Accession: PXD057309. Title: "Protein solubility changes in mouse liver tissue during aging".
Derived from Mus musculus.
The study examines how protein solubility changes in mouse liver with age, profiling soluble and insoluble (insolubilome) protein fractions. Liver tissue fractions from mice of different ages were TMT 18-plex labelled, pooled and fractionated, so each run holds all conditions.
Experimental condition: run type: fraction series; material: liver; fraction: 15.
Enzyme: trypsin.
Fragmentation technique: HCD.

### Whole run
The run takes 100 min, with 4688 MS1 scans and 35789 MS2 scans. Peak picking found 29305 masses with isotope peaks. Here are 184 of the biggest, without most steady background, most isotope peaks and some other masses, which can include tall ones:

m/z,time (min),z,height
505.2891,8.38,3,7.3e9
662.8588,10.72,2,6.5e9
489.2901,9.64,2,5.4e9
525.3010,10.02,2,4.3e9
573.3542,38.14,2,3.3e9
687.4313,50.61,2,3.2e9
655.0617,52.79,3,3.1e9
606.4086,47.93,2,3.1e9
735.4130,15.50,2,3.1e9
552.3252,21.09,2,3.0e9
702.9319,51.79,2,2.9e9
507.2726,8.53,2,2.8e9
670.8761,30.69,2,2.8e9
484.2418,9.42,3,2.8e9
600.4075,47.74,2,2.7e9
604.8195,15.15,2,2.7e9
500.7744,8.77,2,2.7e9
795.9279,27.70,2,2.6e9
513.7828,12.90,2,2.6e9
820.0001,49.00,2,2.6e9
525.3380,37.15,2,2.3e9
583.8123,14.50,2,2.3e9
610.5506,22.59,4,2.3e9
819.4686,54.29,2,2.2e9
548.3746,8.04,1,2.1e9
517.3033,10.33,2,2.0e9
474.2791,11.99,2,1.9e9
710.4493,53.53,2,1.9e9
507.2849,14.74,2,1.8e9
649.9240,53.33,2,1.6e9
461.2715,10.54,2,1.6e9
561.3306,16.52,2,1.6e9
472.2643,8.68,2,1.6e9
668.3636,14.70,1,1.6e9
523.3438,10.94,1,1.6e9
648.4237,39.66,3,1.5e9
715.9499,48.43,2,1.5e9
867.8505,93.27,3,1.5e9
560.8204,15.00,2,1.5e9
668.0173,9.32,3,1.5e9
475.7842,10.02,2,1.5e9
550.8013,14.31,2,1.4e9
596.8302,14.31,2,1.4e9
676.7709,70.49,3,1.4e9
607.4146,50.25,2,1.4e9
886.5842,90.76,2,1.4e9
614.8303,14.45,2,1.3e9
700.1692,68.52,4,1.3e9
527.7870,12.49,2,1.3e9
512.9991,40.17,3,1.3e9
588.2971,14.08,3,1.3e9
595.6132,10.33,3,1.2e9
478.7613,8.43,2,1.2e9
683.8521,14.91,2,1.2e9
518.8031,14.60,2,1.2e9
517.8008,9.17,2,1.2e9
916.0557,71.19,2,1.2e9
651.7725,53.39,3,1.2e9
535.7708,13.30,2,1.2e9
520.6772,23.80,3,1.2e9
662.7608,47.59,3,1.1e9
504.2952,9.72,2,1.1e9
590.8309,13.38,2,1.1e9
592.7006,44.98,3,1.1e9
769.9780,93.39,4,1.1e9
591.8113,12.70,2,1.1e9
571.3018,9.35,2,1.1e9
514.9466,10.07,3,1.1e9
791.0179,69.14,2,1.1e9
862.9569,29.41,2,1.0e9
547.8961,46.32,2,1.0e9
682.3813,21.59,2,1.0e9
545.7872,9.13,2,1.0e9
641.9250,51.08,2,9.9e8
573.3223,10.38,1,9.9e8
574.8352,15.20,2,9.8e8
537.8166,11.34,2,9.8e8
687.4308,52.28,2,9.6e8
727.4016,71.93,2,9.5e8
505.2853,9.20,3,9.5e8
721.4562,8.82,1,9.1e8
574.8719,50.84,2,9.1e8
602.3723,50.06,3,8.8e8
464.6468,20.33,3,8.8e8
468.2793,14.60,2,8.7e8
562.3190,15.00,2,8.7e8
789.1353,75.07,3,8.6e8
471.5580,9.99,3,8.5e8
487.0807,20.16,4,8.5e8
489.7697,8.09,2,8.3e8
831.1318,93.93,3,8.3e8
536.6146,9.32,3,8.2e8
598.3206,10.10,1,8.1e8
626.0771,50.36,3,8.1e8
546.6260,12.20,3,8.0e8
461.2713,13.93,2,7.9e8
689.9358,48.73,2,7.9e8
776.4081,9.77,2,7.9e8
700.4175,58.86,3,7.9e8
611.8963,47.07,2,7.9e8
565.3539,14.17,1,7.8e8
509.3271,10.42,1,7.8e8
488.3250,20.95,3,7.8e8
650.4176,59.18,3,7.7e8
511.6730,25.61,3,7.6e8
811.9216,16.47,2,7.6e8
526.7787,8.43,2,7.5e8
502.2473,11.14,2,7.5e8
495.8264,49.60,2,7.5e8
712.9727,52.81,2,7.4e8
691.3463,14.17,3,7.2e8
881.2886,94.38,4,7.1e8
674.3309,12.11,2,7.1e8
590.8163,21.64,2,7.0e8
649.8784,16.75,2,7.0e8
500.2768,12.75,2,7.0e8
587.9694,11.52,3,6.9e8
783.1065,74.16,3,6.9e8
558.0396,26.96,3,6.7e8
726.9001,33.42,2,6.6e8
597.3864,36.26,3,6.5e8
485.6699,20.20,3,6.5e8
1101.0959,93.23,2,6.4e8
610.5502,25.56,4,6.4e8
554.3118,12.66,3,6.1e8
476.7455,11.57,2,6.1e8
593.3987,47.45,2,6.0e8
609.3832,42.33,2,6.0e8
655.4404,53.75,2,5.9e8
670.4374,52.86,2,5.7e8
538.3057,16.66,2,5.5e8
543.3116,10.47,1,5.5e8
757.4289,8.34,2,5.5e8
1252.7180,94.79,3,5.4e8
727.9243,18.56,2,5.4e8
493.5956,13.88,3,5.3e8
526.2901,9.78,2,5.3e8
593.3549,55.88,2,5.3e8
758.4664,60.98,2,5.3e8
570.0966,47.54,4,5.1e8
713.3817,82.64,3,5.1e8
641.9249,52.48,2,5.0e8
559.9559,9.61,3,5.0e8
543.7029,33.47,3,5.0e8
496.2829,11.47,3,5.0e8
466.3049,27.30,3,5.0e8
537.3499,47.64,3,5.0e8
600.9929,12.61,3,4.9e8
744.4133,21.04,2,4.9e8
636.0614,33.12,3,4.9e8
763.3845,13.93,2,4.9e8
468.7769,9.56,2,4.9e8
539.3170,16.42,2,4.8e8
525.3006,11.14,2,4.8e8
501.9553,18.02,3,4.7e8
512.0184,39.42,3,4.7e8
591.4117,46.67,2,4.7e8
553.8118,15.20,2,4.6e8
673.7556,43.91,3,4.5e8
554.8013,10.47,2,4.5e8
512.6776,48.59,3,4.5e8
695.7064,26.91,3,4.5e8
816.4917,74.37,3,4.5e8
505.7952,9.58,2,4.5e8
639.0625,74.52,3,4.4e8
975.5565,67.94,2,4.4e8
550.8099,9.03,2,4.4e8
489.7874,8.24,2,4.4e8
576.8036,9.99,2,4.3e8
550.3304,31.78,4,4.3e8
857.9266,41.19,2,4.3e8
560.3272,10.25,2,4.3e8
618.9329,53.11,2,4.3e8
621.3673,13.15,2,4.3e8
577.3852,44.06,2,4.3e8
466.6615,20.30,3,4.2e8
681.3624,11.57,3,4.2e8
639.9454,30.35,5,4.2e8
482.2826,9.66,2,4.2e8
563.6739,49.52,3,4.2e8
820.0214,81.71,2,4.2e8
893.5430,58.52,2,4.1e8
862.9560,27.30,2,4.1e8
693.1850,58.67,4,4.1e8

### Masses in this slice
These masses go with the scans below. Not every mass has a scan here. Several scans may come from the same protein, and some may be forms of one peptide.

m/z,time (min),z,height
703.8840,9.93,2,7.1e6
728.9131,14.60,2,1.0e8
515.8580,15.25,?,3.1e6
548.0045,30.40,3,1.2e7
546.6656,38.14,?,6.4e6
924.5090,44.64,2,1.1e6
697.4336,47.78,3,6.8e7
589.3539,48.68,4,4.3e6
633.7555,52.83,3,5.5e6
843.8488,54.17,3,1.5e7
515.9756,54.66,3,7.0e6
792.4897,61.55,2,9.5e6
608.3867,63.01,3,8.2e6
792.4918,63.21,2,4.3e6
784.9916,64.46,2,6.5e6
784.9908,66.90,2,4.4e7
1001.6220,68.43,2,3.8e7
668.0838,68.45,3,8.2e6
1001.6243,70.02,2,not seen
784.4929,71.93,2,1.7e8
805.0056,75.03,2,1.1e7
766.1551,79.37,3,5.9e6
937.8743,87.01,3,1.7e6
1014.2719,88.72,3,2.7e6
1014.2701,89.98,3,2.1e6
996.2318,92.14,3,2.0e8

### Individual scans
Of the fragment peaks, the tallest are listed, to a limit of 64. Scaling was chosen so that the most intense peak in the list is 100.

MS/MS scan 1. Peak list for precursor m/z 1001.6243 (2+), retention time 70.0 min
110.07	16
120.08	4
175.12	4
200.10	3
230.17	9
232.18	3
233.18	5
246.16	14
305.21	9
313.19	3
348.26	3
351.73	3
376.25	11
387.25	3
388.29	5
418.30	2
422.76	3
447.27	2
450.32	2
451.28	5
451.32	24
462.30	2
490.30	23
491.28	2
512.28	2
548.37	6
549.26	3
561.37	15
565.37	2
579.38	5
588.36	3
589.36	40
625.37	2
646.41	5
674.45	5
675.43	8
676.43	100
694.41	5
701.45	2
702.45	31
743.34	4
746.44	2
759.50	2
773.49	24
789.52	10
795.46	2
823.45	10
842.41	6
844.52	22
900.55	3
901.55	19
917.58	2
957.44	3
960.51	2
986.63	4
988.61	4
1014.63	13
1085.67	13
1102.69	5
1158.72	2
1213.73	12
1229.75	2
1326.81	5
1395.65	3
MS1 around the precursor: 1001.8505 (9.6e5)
Ion assignments: int AQ = 200.10, whole tag = 305.21, int LAQ = 313.19, a1 = 348.26, b1 = 376.25, y1 = 451.32, a2 = 462.30, b2 = 490.30, a3 = 561.37, y2 = 579.38, b3 = 589.36, a4 = 674.45, y3 = 676.43, b4 = 702.45, b5 = 773.49, y4 = 789.52, b6 = 844.52, y5-NH3 = 900.55, b7 = 901.55, y5 = 917.58, a8 = 986.63, y6 = 988.61, b8 = 1014.63, b9 = 1085.67, y8 = 1158.72, b10 = 1213.73, y9 = 1229.75, b11 = 1326.81
Leading candidate: (tmtpro)-ANVIAAGLAQIPQK(tmtpro)
Certainty: high
From: UDP-glucuronosyltransferase (Ugt2b34, Q8K154)

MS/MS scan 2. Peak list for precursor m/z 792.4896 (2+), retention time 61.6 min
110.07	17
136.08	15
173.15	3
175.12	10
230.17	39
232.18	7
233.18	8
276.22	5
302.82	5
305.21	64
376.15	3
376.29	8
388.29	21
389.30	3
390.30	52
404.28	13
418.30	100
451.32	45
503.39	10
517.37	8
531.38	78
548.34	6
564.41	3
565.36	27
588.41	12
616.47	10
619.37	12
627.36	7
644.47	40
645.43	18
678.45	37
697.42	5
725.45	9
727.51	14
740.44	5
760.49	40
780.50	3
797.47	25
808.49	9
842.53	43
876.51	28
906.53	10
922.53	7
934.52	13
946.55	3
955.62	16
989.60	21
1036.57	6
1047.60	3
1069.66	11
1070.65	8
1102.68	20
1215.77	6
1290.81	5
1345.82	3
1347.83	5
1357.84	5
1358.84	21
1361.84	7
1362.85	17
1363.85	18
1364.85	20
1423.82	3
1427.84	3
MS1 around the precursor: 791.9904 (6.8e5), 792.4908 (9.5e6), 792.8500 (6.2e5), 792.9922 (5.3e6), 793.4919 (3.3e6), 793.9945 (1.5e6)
Ion assignments: whole tag = 305.21, int LM(ox)D = 376.15, a1 = 390.30, b1 = 418.30, y1 = 451.32, a2 = 503.39, b2 = 531.38, y2-NH3 = 548.34, y2 = 565.36, a3 = 616.47, b3 = 644.47, y3 = 678.45, b4-CH4SO = 727.51, prec-CH4SO^2 = 760.49, b5-CH4SO = 842.53, y5-CH4SO = 876.51, b5 = 906.53, b6-CH4SO = 955.62, y6-CH4SO = 989.60, y6-NH3 = 1036.57, b7-CH4SO = 1069.66, y7-CH4SO = 1102.68
Leading candidate: (tmtpro)-ILLM(ox)DLNK(tmtpro)
Certainty: high
From: Serum paraoxonase/arylesterase 1 (Pon1, P52430)

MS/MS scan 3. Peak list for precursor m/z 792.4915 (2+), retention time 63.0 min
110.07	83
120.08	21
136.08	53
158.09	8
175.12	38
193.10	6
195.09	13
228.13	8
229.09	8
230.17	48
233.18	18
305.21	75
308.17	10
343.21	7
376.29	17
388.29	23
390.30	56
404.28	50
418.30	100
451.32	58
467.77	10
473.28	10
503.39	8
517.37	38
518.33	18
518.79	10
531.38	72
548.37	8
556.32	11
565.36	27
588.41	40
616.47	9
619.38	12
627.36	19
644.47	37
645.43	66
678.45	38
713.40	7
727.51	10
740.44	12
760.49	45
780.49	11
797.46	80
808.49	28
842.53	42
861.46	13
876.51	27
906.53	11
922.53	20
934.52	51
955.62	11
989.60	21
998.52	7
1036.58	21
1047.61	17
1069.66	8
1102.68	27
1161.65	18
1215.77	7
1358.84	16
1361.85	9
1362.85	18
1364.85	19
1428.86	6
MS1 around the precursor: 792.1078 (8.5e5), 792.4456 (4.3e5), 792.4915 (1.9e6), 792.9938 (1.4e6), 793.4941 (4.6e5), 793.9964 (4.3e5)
Same precursor as scan 2. The peaks in common include scan 2's b1, b2, b3, b5, y1, y2 and y3.
Ion assignments: whole tag = 305.21, a1 = 390.30, b1 = 418.30, y1 = 451.32, a2 = 503.39, y6-NH3^2 = 518.79, b2 = 531.38, y2 = 565.36, a3 = 616.47, b3 = 644.47, y3 = 678.45, b4-CH4SO = 727.51, prec-CH4SO^2 = 760.49, b5-CH4SO = 842.53, y5-CH4SO = 876.51, b5 = 906.53, b6-CH4SO = 955.62, y6-CH4SO = 989.60, y6-NH3 = 1036.58, b7-CH4SO = 1069.66, y7-CH4SO = 1102.68
Leading candidate: (tmtpro)-ILLM(ox)DLNK(tmtpro)
Certainty: high
From: Serum paraoxonase/arylesterase 1 (Pon1, P52430)
Another precursor seems to contribute: (tmtpro)-VLAGYNNLNLHGIAM(ox)NAIR (3+, m/z 792.11): y1 = 175.12, y4 = 473.28, b2 = 517.37, b3 = 588.41, b4 = 645.43, b5 = 808.49, y8 = 861.46, b6 = 922.53, y9 = 998.52

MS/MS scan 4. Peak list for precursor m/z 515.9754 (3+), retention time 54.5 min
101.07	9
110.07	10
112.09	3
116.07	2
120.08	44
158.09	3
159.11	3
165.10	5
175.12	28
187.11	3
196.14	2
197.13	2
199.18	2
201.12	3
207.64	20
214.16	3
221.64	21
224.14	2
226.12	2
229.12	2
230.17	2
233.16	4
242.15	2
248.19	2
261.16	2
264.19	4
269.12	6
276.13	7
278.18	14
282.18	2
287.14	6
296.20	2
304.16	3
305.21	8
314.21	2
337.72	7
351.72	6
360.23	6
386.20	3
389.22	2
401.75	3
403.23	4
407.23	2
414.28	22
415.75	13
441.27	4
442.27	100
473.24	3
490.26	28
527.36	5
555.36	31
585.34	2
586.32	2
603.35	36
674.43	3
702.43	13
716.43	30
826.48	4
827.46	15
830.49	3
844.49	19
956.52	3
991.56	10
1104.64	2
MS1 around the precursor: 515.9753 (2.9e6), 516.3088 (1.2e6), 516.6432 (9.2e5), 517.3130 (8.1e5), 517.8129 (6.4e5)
Ion assignments: Imm-Q = 101.07, Imm-H = 110.07, Imm-R-NH3 = 112.09, Imm-F = 120.08, y1-NH3 = 158.09, int SV-CO = 159.11, y1 = 175.12, int SV = 187.11, int LS = 201.12, int QL-CO = 214.16, b1^2 = 221.64, int VE = 229.12, int LF-CO = 233.16, int QL = 242.15, int LF = 261.16, int FQ = 276.13, b2^2 = 278.18, y2-NH3 = 287.14, int LLS-H2O = 296.20, y2 = 304.16, whole tag = 305.21, int LLS = 314.21, b3^2 = 351.72, y3-NH3 = 386.20, int LFQ = 389.22, y3 = 403.23, b4-NH3^2 = 407.23, a1 = 414.28, b4^2 = 415.75, b1 = 442.27, y4-NH3 = 473.24, y4 = 490.26, a2 = 527.36, b2 = 555.36, y5-H2O = 585.34, y5-NH3 = 586.32, y5 = 603.35, a3 = 674.43, b3 = 702.43, y6 = 716.43, y7-H2O = 826.48, y7-NH3 = 827.46, b4 = 830.49, y7 = 844.49, y8 = 991.56, y9 = 1104.64
Leading candidate: (tmtpro)-HLFQLLSVER
Certainty: high
From: Golgi-specific brefeldin A-resistance guanine nucleotide exchange factor 1 (Gbf1, Q6DFZ1)

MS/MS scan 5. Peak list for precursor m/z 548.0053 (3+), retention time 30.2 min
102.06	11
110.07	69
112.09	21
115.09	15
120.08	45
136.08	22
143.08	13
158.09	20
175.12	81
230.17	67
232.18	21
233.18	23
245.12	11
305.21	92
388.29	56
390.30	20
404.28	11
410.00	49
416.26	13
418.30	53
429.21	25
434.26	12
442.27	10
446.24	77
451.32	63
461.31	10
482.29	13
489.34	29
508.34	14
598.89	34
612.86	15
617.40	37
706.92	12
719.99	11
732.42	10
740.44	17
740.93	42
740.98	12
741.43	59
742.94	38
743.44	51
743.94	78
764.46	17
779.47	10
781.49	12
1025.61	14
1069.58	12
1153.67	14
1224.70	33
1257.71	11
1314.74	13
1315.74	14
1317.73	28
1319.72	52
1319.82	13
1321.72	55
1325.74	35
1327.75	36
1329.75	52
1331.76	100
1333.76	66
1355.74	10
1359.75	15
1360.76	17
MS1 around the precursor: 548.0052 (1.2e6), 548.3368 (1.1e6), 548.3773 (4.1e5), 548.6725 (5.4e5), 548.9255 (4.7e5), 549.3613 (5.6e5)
Ion assignments: Imm-R-NH3 = 112.09, Imm-F = 120.08, y1-NH3 = 158.09, y1 = 175.12, y2-NH3 = 245.12, whole tag = 305.21, a1 = 390.30, b1 = 418.30, y4-NH3 = 429.21, y4 = 446.24, b2 = 489.34, b5^2 = 598.89, y8^2 = 612.86, b3 = 617.40, b4 = 764.46, int AQFK(tmtpro) = 779.47, y6 = 1025.61, y7 = 1153.67, y8 = 1224.70
Leading candidate: (tmtpro)-LAQFK(tmtpro)PSSR
Certainty: high
From: Calcium-independent phospholipase A2-gamma (Pnpla8, Q8K1N1)

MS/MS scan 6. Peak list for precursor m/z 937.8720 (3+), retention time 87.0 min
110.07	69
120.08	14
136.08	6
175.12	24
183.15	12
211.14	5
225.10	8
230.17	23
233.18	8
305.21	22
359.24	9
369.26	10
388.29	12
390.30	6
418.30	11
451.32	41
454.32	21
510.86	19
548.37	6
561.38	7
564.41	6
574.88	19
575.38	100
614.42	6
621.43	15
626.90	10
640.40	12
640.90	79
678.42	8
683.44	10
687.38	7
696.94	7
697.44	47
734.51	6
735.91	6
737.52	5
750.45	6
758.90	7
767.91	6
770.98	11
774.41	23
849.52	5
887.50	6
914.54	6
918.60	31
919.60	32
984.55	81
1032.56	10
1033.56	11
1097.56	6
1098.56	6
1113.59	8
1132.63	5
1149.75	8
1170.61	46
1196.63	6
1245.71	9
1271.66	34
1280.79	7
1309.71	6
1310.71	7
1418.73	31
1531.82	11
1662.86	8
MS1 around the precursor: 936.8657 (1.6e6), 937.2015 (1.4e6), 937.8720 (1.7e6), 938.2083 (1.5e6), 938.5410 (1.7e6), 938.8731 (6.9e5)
Ion assignments: Imm-F = 120.08, y1 = 175.12, int PI-CO = 183.15, int PI = 211.14, whole tag = 305.21, y3 = 359.24, b1^2 = 369.26, b3^2 = 454.32, b4^2 = 510.86, b5^2 = 575.38, b6^2 = 640.90, y6 = 687.38, b7^2 = 697.44, b1 = 737.52, b8^2 = 770.98, y7 = 774.41, y8 = 887.50, b11^2 = 914.54, y9 = 984.55, y10 = 1113.59, b5 = 1149.75, y11 = 1170.61, y12 = 1271.66, b6 = 1280.79, y13 = 1418.73, y14 = 1531.82, y15 = 1662.86
Leading candidate: (tmtpro)-K(tmtpro)VALEMLFTGEPISAQEALR
Certainty: high
From: Enoyl-CoA hydratase domain-containing protein 3, mitochondrial (Echdc3, Q9D7J9)

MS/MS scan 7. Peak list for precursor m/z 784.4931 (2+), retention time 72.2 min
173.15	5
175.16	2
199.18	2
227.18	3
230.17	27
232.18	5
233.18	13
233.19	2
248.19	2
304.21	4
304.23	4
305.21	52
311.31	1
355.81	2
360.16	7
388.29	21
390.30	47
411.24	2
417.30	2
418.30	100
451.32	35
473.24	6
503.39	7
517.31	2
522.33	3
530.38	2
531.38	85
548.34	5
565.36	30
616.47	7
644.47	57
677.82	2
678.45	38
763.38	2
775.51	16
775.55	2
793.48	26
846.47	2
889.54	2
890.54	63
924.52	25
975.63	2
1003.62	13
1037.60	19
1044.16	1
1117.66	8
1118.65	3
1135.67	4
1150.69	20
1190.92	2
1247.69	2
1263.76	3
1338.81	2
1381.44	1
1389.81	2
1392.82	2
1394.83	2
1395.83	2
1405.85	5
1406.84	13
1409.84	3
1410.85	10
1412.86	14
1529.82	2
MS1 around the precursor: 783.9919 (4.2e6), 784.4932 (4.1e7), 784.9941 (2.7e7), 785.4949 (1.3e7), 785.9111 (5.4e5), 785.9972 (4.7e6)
Compared with scan 2, the neutral mass is about 15.99 Da lighter. Shared peaks include that scan's b1, b2, b3, y1, y2 and y3. Shifted by that mass: scan 2's b5 to 890.54.
Ion assignments: int LL-CO = 199.18, int LL = 227.18, whole tag = 305.21, int LMD = 360.16, a1 = 390.30, b1 = 418.30, y1 = 451.32, int LLMD = 473.24, a2 = 503.39, b2 = 531.38, y2-NH3 = 548.34, y2 = 565.36, a3 = 616.47, b3 = 644.47, y3 = 678.45, b4 = 775.51, y4 = 793.48, b5 = 890.54, y5 = 924.52, a6 = 975.63, b6 = 1003.62, y6 = 1037.60, b7 = 1117.66, y7 = 1150.69
Leading candidate: (tmtpro)-ILLMDLNK(tmtpro)
Certainty: high
From: Serum paraoxonase/arylesterase 1 (Pon1, P52430)

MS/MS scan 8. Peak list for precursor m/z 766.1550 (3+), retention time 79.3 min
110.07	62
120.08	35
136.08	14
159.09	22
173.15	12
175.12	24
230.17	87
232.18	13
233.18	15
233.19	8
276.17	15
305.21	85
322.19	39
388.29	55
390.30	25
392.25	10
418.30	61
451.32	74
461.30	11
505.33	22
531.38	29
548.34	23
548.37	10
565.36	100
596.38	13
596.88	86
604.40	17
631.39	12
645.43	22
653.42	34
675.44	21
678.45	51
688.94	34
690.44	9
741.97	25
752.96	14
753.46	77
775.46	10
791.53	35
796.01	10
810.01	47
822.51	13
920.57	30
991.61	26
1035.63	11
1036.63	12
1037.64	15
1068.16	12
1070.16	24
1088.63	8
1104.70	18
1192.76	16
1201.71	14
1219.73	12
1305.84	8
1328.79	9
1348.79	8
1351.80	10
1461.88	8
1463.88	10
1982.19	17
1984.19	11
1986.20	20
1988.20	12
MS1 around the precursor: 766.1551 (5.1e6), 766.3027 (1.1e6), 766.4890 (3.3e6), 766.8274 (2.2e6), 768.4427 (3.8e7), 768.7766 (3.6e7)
Ion assignments: whole tag = 305.21, a1 = 390.30, b1 = 418.30, y1 = 451.32, b2 = 531.38, y2-NH3 = 548.34, y2 = 565.36, b5^2 = 596.88, b3 = 645.43, b6^2 = 653.42, y3 = 678.45, b7^2 = 688.94, b8^2 = 753.46, int LNK(tmtpro)D = 775.46, y4 = 791.53, b9^2 = 810.01, y5 = 920.57, y6 = 991.61, y7 = 1104.70, b5 = 1192.76, y8-H2O = 1201.71, y8 = 1219.73, b6 = 1305.84
Leading candidate: (tmtpro)-LLNK(tmtpro)DLAELINK(tmtpro)
Certainty: high
From: Protein-tyrosine kinase 2-beta (Ptk2b, Q9QVP9)

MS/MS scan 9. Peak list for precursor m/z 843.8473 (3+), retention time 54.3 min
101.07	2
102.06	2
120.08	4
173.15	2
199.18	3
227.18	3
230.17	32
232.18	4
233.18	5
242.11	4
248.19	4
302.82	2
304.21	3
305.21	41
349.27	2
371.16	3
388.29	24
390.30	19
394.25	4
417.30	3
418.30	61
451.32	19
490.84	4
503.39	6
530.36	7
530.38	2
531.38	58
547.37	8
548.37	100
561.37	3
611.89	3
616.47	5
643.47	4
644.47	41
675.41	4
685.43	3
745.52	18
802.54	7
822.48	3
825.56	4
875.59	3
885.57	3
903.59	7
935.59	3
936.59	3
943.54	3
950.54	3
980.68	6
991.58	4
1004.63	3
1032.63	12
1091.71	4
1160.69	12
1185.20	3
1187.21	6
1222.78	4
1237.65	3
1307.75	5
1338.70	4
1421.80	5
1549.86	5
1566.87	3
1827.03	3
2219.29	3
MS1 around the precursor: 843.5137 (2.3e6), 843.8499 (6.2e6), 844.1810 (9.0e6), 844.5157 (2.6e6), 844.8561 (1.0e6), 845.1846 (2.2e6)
Ion assignments: Imm-Q = 101.07, Imm-E = 102.06, Imm-F = 120.08, int LI-CO = 199.18, int LI = 227.18, whole tag = 305.21, a1 = 390.30, b1 = 418.30, y1 = 451.32, y3^2 = 490.84, a2 = 503.39, y2-H2O = 530.36, b2 = 531.38, y2 = 548.37, int QK(tmtpro) = 561.37, y5^2 = 611.89, a3 = 616.47, b3 = 644.47, int NQK(tmtpro) = 675.41, y6^2 = 685.43, b4 = 745.52, b5 = 802.54, int FNQK(tmtpro) = 822.48, a6 = 875.59, b6-H2O = 885.57, b6 = 903.59, y11^2 = 943.54, y3 = 980.68, b12^2 = 991.58, a7 = 1004.63, b7 = 1032.63, y4-NH3 = 1091.71, b8 = 1160.69, y5 = 1222.78, b9 = 1307.75, b10 = 1421.80, b11 = 1549.86
Leading candidate: (tmtpro)-LLITGTEQFNQK(tmtpro)PK(tmtpro)
Certainty: high
From: Golgi-specific brefeldin A-resistance guanine nucleotide exchange factor 1 (Gbf1, Q6DFZ1)

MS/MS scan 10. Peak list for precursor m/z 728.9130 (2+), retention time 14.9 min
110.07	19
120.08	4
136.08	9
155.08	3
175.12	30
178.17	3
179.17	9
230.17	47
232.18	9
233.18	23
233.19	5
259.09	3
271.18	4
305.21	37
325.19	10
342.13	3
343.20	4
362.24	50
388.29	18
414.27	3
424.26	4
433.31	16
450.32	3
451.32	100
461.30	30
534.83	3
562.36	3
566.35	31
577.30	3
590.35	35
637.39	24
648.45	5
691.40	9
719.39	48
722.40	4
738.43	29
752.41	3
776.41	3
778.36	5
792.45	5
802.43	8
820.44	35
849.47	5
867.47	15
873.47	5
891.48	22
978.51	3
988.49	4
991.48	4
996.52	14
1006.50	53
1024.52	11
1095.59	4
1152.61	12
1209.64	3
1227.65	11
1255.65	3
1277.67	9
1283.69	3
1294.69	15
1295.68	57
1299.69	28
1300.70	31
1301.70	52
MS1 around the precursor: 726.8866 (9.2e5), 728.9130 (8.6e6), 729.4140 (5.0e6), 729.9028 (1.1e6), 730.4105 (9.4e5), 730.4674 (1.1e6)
Ion assignments: int EE = 259.09, whole tag = 305.21, b1 = 362.24, a2 = 433.31, y1 = 451.32, b2 = 461.30, a3 = 562.36, y2 = 566.35, b3 = 590.35, y3 = 637.39, a4 = 691.40, b4 = 719.39, y4 = 738.43, a5 = 792.45, b5-H2O = 802.43, b5 = 820.44, y5-H2O = 849.47, y5 = 867.47, b6-H2O = 873.47, b6 = 891.48, y6-H2O = 978.51, b7-H2O = 988.49, y6 = 996.52, b7 = 1006.50, y7 = 1095.59
Leading candidate: (tmtpro)-GVEETADK(tmtpro)
Certainty: high
From: 17-beta-hydroxysteroid dehydrogenase 13 (Hsd17b13, Q8VCR2)

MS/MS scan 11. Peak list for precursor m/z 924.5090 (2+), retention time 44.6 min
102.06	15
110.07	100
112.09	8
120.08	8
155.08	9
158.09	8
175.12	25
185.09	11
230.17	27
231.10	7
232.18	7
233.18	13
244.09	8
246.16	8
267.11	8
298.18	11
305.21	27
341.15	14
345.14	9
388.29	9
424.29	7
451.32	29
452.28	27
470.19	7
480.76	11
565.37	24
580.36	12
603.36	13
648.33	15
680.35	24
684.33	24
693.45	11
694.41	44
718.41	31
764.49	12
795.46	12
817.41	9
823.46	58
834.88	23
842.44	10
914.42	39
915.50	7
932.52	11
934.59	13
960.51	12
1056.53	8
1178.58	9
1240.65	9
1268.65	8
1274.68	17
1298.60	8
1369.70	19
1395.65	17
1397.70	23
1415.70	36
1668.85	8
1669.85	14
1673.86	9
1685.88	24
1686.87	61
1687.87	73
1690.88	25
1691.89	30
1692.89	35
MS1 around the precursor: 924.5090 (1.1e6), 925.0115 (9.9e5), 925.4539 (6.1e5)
Ion assignments: Imm-E = 102.06, Imm-R-NH3 = 112.09, b2 = 185.09, b3 = 298.18, whole tag = 305.21, y1 = 451.32, y2 = 580.36, y8^2 = 603.36, y3 = 693.45, y10^2 = 718.41, y4 = 764.49, y12-H2O^2 = 823.46, b8 = 914.42, prec-H2O^2 = 915.50, y6 = 934.59, a12 = 1240.65, b12 = 1268.65, a13 = 1369.70, b13 = 1397.70
Leading candidate: (ac)-AAIDTERDGLALEK(tmtpro)
Certainty: high
From: Arginine/serine-rich coiled-coil protein 2 (Rsrc2, S4R2L4)

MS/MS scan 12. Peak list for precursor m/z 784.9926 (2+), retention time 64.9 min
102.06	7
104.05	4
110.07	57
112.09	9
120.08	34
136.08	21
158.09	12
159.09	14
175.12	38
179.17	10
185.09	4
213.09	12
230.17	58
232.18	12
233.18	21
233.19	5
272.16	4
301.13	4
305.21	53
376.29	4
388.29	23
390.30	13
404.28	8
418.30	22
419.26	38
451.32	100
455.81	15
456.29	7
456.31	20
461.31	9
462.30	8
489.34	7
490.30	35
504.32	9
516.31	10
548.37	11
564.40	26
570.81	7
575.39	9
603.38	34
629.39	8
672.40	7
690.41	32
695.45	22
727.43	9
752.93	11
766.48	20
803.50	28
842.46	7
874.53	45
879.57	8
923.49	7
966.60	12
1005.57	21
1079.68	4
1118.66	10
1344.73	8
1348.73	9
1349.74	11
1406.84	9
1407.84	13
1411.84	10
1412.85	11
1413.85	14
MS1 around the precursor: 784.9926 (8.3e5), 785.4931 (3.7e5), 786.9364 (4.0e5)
Ion assignments: Imm-M = 104.05, int ALS = 272.16, whole tag = 305.21, b1 = 419.26, y1 = 451.32, a2 = 462.30, b2 = 490.30, y2 = 564.40, a3 = 575.39, b3 = 603.38, b4-H2O = 672.40, b4 = 690.41, y3 = 695.45, y4 = 766.48, b5 = 803.50, b6 = 874.53, y5 = 879.57, y6 = 966.60, b7 = 1005.57, y7 = 1079.68, b8 = 1118.66
Leading candidate: (tmtpro)-NALSLAMLK(tmtpro)
Certainty: high
From: Enoyl-CoA hydratase domain-containing protein 3, mitochondrial (Echdc3, Q9D7J9)

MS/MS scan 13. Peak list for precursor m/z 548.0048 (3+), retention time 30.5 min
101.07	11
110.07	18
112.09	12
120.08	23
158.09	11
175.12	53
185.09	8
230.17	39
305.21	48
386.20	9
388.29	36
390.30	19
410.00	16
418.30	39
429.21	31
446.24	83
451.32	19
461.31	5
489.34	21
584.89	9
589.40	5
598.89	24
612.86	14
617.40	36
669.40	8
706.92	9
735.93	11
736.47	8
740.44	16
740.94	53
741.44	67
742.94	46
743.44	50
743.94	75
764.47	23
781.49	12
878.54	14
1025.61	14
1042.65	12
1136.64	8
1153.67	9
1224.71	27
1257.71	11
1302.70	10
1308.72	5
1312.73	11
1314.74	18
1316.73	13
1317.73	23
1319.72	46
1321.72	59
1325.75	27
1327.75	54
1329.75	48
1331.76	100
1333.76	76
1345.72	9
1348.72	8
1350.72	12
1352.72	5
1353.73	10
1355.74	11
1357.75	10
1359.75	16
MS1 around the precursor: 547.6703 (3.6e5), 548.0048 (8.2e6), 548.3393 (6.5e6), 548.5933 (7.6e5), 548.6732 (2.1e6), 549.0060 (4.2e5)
The same precursor as scan 5 and at about the same time. The peaks in common include that scan's b4, b5^2, y1, y4, y6, y7, y8 and y8^2.
Ion assignments: Imm-Q = 101.07, Imm-R-NH3 = 112.09, Imm-F = 120.08, y1-NH3 = 158.09, y1 = 175.12, whole tag = 305.21, a1 = 390.30, b1 = 418.30, y4-NH3 = 429.21, y4 = 446.24, b2 = 489.34, a3 = 589.40, b5^2 = 598.89, y8^2 = 612.86, b3 = 617.40, a4 = 736.47, b4 = 764.47, y5 = 878.54, y6 = 1025.61, y7-NH3 = 1136.64, y7 = 1153.67, y8 = 1224.71
Leading candidate: (tmtpro)-LAQFK(tmtpro)PSSR
Certainty: high
From: Calcium-independent phospholipase A2-gamma (Pnpla8, Q8K1N1)

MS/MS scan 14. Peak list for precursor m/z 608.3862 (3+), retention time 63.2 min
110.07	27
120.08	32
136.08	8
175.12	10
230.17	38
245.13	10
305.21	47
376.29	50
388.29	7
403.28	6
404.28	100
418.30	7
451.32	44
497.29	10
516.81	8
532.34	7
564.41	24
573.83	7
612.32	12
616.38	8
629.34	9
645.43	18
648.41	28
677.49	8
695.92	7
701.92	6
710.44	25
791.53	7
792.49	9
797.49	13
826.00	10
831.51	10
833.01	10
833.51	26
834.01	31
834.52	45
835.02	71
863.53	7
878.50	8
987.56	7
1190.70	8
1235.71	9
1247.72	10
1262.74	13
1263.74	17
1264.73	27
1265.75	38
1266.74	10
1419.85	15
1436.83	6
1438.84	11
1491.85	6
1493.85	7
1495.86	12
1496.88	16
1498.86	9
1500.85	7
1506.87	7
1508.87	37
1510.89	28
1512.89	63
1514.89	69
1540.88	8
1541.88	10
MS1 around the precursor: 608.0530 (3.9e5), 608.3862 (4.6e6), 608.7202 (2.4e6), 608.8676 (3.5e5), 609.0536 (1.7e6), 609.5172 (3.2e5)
Ion assignments: Imm-F = 120.08, whole tag = 305.21, a1 = 376.29, b1 = 404.28, y1 = 451.32, b6^2 = 516.81, y2 = 564.41, b7^2 = 573.83, int PFIRD = 629.34, b3 = 648.41, y3 = 677.49, y9-NH3^2 = 701.92, y9^2 = 710.44, y4 = 791.53, y9 = 1419.85
Leading candidate: (tmtpro)-VPFIRDNLLK(tmtpro)
Certainty: high
From: Ubiquinone biosynthesis O-methyltransferase, mitochondrial (Coq3, Q8BMS4)

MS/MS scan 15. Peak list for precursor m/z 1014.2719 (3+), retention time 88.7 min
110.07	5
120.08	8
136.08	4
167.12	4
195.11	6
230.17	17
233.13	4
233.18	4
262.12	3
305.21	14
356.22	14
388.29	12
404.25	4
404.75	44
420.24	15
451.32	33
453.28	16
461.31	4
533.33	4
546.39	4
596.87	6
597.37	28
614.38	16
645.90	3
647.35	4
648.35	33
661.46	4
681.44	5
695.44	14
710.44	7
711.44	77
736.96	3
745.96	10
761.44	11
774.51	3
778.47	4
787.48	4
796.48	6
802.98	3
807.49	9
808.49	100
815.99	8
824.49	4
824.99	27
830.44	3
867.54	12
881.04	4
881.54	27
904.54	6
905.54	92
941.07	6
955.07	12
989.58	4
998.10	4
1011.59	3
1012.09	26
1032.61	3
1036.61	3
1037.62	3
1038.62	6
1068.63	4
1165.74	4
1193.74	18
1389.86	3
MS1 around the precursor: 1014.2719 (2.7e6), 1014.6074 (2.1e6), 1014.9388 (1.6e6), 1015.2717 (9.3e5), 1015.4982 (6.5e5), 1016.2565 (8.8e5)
Ion assignments: Imm-F = 120.08, Imm-Y = 136.08, int PP-CO = 167.12, int PP = 195.11, int FN = 262.12, whole tag = 305.21, y3^2 = 356.22, y4^2 = 404.75, b1 = 420.24, y1 = 451.32, y5^2 = 453.28, b2 = 533.33, int IK(tmtpro) = 546.39, b5^2 = 597.37, y2 = 614.38, b6^2 = 645.90, b3 = 648.35, b7^2 = 695.44, y3 = 711.44, b8-H2O^2 = 736.96, b8^2 = 745.96, b4 = 761.44, int LDIK(tmtpro) = 774.51, b9-H2O^2 = 787.48, b9^2 = 796.48, y4 = 808.49, b10-H2O^2 = 815.99, b10^2 = 824.99, b11^2 = 881.54, y5 = 905.54, b12^2 = 955.07, b13^2 = 1012.09, b14^2 = 1068.63, a5 = 1165.74, b5 = 1193.74, b7 = 1389.86
Leading candidate: (tmtpro)-DLDIK(tmtpro)PVTTGLFNLPPPYK(tmtpro)
Certainty: high
From: Cytochrome P450 2C44 (Cyp2c23, E9Q5K4)

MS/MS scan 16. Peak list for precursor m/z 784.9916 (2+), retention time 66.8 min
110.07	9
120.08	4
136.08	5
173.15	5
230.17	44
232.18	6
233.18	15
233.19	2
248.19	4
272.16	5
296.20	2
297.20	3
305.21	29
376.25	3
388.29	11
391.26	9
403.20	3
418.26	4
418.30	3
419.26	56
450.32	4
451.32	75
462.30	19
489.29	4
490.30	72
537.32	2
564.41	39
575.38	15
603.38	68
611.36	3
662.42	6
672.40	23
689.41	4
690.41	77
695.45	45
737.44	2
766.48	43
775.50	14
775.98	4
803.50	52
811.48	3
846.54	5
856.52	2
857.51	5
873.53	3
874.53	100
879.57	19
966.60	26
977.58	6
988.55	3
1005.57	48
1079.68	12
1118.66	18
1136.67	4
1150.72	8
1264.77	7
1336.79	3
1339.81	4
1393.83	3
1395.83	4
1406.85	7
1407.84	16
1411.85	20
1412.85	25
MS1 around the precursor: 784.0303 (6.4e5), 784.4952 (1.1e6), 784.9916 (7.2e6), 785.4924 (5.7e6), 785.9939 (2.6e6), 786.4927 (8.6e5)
Same precursor as scan 12, but 2 min later. Shared peaks include that scan's b8, y1, y2, y3, y4, y5, y6 and y7.
Ion assignments: int ALS = 272.16, whole tag = 305.21, a1 = 391.26, int SLAM = 403.20, b1 = 419.26, y1 = 451.32, a2 = 462.30, b2 = 490.30, y2 = 564.41, a3 = 575.38, b3 = 603.38, a4 = 662.42, b4-H2O = 672.40, b4 = 690.41, y3 = 695.45, y4 = 766.48, a5 = 775.50, prec-H2O^2 = 775.98, b5 = 803.50, a6 = 846.54, b6-H2O = 856.52, b6-NH3 = 857.51, b6 = 874.53, y5 = 879.57, y6 = 966.60, a7 = 977.58, b7-NH3 = 988.55, b7 = 1005.57, y7 = 1079.68, b8 = 1118.66, y8 = 1150.72
Leading candidate: (tmtpro)-NALSLAMLK(tmtpro)
Certainty: high
From: Enoyl-CoA hydratase domain-containing protein 3, mitochondrial (Echdc3, Q9D7J9)

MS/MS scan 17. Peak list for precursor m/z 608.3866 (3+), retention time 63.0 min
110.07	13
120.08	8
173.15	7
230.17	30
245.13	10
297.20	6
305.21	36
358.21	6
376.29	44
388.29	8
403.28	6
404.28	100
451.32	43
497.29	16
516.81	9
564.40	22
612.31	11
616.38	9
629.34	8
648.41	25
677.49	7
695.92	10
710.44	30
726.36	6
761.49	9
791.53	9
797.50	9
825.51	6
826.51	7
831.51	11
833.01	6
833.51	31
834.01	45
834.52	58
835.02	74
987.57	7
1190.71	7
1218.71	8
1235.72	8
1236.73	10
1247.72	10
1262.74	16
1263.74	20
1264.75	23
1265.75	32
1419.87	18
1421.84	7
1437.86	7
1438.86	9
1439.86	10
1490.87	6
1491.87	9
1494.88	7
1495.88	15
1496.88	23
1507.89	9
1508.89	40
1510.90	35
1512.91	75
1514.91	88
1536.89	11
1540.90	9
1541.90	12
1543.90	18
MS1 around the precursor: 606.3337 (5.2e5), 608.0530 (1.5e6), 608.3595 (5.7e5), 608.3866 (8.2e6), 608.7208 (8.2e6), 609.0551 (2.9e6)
The same precursor as scan 14 and at about the same time. Shared peaks include that scan's b3, b6^2, y1, y2, y3, y4, y9 and y9^2.
Ion assignments: Imm-F = 120.08, whole tag = 305.21, int PFI = 358.21, a1 = 376.29, b1 = 404.28, y1 = 451.32, b6^2 = 516.81, y2 = 564.40, int PFIRD = 629.34, b3 = 648.41, y3 = 677.49, y9^2 = 710.44, b4 = 761.49, y4 = 791.53, y9 = 1419.87
Leading candidate: (tmtpro)-VPFIRDNLLK(tmtpro)
Certainty: high
From: Ubiquinone biosynthesis O-methyltransferase, mitochondrial (Coq3, Q8BMS4)

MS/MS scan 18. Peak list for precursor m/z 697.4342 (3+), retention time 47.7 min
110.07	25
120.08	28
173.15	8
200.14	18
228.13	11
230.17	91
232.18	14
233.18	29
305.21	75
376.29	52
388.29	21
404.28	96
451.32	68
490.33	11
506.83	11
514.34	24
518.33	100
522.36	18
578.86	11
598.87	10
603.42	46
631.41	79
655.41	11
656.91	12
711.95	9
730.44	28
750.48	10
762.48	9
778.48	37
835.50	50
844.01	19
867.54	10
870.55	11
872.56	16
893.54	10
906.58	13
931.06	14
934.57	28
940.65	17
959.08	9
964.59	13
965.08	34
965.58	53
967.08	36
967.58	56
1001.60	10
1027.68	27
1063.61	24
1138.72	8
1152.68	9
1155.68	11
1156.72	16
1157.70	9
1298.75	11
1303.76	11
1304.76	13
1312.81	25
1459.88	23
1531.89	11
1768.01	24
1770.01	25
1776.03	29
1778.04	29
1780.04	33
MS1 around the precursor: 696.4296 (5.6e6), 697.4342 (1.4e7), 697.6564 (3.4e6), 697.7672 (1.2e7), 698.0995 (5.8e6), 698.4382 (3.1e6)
Ion assignments: Imm-F = 120.08, int NI-CO = 200.14, int NI = 228.13, whole tag = 305.21, a1 = 376.29, b1 = 404.28, y1 = 451.32, a2 = 490.33, y4^2 = 514.34, b2 = 518.33, y5^2 = 578.86, a3 = 603.42, b3 = 631.41, y7^2 = 656.91, y8^2 = 730.44, a4 = 750.48, b4 = 778.48, b5 = 835.50, y10^2 = 844.01, a6 = 906.58, b6 = 934.57, y3 = 940.65, y4 = 1027.68, b7 = 1063.61, y5-H2O = 1138.72, y5 = 1156.72, y7 = 1312.81, y8 = 1459.88
Leading candidate: (tmtpro)-VNIFGVESGK(tmtpro)K(tmtpro)
Certainty: high
From: Superkiller complex protein 8 (Skic8, Q9ERF3)

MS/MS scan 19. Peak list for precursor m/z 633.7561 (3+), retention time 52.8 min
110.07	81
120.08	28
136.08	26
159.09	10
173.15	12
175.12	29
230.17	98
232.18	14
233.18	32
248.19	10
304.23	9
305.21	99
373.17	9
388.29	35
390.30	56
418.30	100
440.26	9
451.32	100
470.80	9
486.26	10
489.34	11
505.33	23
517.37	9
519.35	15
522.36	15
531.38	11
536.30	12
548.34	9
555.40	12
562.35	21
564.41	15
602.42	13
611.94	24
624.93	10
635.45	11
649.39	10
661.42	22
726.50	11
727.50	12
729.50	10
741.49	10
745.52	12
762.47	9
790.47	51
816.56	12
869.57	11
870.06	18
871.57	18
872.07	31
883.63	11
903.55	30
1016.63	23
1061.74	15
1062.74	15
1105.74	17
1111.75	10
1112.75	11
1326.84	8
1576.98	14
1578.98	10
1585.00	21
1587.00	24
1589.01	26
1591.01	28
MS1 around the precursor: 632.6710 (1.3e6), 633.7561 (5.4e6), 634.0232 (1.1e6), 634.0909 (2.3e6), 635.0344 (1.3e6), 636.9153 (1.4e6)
Ion assignments: whole tag = 305.21, int SGVE = 373.17, a1 = 390.30, b1 = 418.30, y1 = 451.32, b2 = 505.33, y4^2 = 555.40, b3 = 562.35, b4 = 661.42, y8^2 = 741.49, a5 = 762.47, b5 = 790.47, y2 = 883.63, b6 = 903.55, b7 = 1016.63
Leading candidate: (tmtpro)-ISGVELLK(tmtpro)K(tmtpro)
Certainty: high
From: Sulfotransferase 1B1 (Sult1b1, Q9QWG7)

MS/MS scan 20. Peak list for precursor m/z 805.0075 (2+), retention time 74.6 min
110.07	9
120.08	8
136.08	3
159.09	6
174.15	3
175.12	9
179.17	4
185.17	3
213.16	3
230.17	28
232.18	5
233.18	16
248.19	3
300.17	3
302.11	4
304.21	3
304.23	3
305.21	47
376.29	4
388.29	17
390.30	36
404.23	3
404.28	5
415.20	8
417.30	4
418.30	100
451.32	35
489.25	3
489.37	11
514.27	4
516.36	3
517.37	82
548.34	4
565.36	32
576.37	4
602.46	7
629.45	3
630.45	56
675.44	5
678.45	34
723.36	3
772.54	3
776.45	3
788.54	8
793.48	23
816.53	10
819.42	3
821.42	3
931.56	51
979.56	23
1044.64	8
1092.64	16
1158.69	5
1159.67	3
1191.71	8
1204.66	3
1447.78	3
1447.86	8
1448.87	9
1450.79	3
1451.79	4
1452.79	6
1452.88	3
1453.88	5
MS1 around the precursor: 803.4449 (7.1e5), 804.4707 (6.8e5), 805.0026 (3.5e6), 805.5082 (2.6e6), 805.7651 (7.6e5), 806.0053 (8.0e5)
Ion assignments: Imm-W = 159.09, int VL-CO = 185.17, int VL = 213.16, int LW = 300.17, int WD = 302.11, whole tag = 305.21, a1 = 390.30, int LWD = 415.20, b1 = 418.30, y1 = 451.32, a2 = 489.37, int VLWD = 514.27, b2 = 517.37, y2-NH3 = 548.34, y2 = 565.36, a3 = 602.46, b3 = 630.45, y3 = 678.45, y4-NH3 = 776.45, a4 = 788.54, y4 = 793.48, b4 = 816.53, b5 = 931.56, y5 = 979.56, b6 = 1044.64, y6 = 1092.64, b7 = 1158.69, y7 = 1191.71
Leading candidate: (tmtpro)-LVLWDINK(tmtpro)
Certainty: high
From: 17-beta-hydroxysteroid dehydrogenase 13 (Hsd17b13, Q8VCR2) (or a close relative)

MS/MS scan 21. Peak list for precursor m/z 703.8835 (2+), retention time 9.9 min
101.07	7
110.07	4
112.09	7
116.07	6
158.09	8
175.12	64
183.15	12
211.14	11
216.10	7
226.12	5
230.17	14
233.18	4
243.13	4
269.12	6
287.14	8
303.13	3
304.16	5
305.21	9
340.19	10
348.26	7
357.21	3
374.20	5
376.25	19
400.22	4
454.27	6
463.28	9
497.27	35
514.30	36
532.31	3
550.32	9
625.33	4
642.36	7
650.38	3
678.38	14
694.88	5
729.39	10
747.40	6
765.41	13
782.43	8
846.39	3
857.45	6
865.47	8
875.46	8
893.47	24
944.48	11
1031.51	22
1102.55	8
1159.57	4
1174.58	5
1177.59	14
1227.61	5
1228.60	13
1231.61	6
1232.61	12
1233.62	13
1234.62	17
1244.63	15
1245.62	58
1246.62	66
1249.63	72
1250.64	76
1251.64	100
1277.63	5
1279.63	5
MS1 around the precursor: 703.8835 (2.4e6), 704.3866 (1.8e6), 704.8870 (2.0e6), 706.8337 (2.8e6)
Ion assignments: Imm-Q = 101.07, Imm-R-NH3 = 112.09, y1-NH3 = 158.09, y1 = 175.12, y2-NH3 = 287.14, int SSQ = 303.13, y2 = 304.16, whole tag = 305.21, int PLE = 340.19, a1 = 348.26, b1 = 376.25, y3-NH3 = 400.22, b2 = 463.28, y4-NH3 = 497.27, y4 = 514.30, b3-H2O = 532.31, b3 = 550.32, y5-NH3 = 625.33, y5 = 642.36, a4 = 650.38, b4 = 678.38, prec-H2O^2 = 694.88, y6 = 729.39, b5-H2O = 747.40, b5 = 765.41, y7 = 857.45, a6 = 865.47, b6-H2O = 875.46, b6 = 893.47, y8 = 944.48, y9 = 1031.51
Leading candidate: (tmtpro)-ASSQSQPLER
Certainty: high
From: Oxysterol-binding protein-related protein 2 (Osbpl2, Q8BX94)

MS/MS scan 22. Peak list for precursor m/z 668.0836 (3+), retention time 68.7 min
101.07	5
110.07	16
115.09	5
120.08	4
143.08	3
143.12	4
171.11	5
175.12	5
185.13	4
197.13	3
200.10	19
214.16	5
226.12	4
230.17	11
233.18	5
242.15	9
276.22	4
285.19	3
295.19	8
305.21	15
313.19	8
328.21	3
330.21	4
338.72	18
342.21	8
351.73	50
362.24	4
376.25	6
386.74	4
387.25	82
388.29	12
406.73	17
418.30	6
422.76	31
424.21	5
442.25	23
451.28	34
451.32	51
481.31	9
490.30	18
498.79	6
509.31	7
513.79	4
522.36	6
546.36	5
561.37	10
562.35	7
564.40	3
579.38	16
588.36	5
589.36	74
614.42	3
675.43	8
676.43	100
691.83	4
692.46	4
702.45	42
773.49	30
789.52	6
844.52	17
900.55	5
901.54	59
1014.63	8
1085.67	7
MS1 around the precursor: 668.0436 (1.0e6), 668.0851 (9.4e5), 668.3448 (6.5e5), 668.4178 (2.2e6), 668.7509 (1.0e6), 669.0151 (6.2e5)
Same neutral mass as scan 1, in a different charge state. The peaks in common include scan 1's b6, b7, b8, b9, y1, y2, y3 and y4.
Ion assignments: Imm-Q = 101.07, int AA-CO = 115.09, int AA = 143.08, int GL-CO = 143.12, int GL = 171.11, int IA = 185.13, int AQ = 200.10, int QI-CO = 214.16, int PQ = 226.12, int QI = 242.15, whole tag = 305.21, int LAQ = 313.19, y3-NH3^2 = 330.21, y3^2 = 338.72, b1 = 376.25, y4-NH3^2 = 386.74, y1 = 451.32, b2 = 490.30, a3 = 561.37, y2-NH3 = 562.35, y2 = 579.38, b3 = 589.36, y3 = 676.43, b4 = 702.45, b5 = 773.49, y4 = 789.52, b6 = 844.52, y5-NH3 = 900.55, b7 = 901.54, b8 = 1014.63, b9 = 1085.67
Leading candidate: (tmtpro)-ANVIAAGLAQIPQK(tmtpro)
Certainty: high
From: UDP-glucuronosyltransferase (Ugt2b34, Q8K154)

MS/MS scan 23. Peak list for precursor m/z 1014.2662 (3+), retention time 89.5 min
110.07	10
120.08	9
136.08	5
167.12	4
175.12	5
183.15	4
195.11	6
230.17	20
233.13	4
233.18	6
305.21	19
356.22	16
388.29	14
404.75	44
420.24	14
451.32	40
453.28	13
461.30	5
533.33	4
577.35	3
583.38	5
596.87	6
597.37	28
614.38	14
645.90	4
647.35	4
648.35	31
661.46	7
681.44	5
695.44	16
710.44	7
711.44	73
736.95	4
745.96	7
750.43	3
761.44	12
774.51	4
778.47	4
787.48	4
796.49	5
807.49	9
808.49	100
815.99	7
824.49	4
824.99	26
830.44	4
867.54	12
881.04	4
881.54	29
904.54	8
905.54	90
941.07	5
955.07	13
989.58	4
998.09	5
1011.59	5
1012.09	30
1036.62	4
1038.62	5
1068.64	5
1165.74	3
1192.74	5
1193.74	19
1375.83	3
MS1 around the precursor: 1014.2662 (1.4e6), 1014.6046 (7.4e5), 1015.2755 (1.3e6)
Same precursor as scan 15. Recurring here: that scan's y1, y2, y3, y3^2, y4, y4^2, y5 and y5^2.
Ion assignments: Imm-F = 120.08, Imm-Y = 136.08, int PP-CO = 167.12, int PP = 195.11, whole tag = 305.21, y3^2 = 356.22, y4^2 = 404.75, b1 = 420.24, y1 = 451.32, y5^2 = 453.28, b2 = 533.33, b5^2 = 597.37, y2 = 614.38, b6^2 = 645.90, b3 = 648.35, b7^2 = 695.44, y3 = 711.44, b8-H2O^2 = 736.95, b8^2 = 745.96, b4 = 761.44, int LDIK(tmtpro) = 774.51, b9-H2O^2 = 787.48, b9^2 = 796.49, y4 = 808.49, b10-H2O^2 = 815.99, b10^2 = 824.99, b11^2 = 881.54, y5 = 905.54, b12^2 = 955.07, b13^2 = 1012.09, b14^2 = 1068.64, a5 = 1165.74, b5 = 1193.74
Leading candidate: (tmtpro)-DLDIK(tmtpro)PVTTGLFNLPPPYK(tmtpro)
Certainty: fairly high
From: Cytochrome P450 2C44 (Cyp2c23, E9Q5K4)

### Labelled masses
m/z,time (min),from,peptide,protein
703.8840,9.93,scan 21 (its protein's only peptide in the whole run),(tmtpro)-ASSQSQPLER,Osbpl2 (rests on one peptide)
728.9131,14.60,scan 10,(tmtpro)-GVEETADK(tmtpro),Hsd17b13
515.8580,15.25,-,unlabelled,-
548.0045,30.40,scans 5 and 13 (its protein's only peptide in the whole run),(tmtpro)-LAQFK(tmtpro)PSSR,Pnpla8 (rests on one peptide)
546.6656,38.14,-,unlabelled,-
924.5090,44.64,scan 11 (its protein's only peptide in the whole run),(ac)-AAIDTERDGLALEK(tmtpro),Rsrc2 (rests on one peptide)
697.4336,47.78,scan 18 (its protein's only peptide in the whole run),(tmtpro)-VNIFGVESGK(tmtpro)K(tmtpro),Skic8 (rests on one peptide)
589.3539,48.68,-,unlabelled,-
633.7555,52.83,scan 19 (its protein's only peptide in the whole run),(tmtpro)-ISGVELLK(tmtpro)K(tmtpro),Sult1b1 (rests on one peptide)
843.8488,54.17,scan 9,(tmtpro)-LLITGTEQFNQK(tmtpro)PK(tmtpro),Gbf1
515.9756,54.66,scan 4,(tmtpro)-HLFQLLSVER,Gbf1
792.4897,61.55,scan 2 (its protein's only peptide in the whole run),(tmtpro)-ILLM(ox)DLNK(tmtpro),Pon1 (rests on one peptide)
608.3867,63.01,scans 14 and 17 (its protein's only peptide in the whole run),(tmtpro)-VPFIRDNLLK(tmtpro),Coq3 (rests on one peptide)
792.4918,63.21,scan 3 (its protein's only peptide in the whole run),(tmtpro)-ILLM(ox)DLNK(tmtpro),Pon1 (rests on one peptide)
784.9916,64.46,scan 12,(tmtpro)-NALSLAMLK(tmtpro),Echdc3
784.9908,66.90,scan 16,(tmtpro)-NALSLAMLK(tmtpro),Echdc3
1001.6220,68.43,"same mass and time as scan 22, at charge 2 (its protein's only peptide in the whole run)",(tmtpro)-ANVIAAGLAQIPQK(tmtpro),Ugt2b34 (rests on one peptide)
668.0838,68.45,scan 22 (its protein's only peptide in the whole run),(tmtpro)-ANVIAAGLAQIPQK(tmtpro),Ugt2b34 (rests on one peptide)
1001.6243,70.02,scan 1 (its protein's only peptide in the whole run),(tmtpro)-ANVIAAGLAQIPQK(tmtpro),Ugt2b34 (rests on one peptide)
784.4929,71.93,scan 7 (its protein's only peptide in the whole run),(tmtpro)-ILLMDLNK(tmtpro),Pon1 (rests on one peptide)
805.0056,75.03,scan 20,(tmtpro)-LVLWDINK(tmtpro),Hsd17b13 (or a close relative)
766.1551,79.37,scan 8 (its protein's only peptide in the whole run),(tmtpro)-LLNK(tmtpro)DLAELINK(tmtpro),Ptk2b (rests on one peptide)
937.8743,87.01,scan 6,(tmtpro)-K(tmtpro)VALEMLFTGEPISAQEALR,Echdc3
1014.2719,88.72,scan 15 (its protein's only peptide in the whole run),(tmtpro)-DLDIK(tmtpro)PVTTGLFNLPPPYK(tmtpro),Cyp2c23 (rests on one peptide)
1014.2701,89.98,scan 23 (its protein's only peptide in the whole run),(tmtpro)-DLDIK(tmtpro)PVTTGLFNLPPPYK(tmtpro),Cyp2c23 (rests on one peptide)
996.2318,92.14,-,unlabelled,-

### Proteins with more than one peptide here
- Scans 4 and 9: 2 peptides of Golgi-specific brefeldin A-resistance guanine nucleotide exchange factor 1 (Gbf1, Q6DFZ1). These scans cover residues 460-469 and 702-715 of its 1861 residues.
- Scans 6, 12 and 16: 2 peptides of Enoyl-CoA hydratase domain-containing protein 3, mitochondrial (Echdc3, Q9D7J9). These scans cover residues 68-76 and 197-216 of its 300 residues.
- Scans 10 and 20: 2 peptides of 17-beta-hydroxysteroid dehydrogenase 13 (Hsd17b13, Q8VCR2). These scans cover residues 63-70 and 72-79 of its 304 residues. 1 of the peptides could also come from a close relative.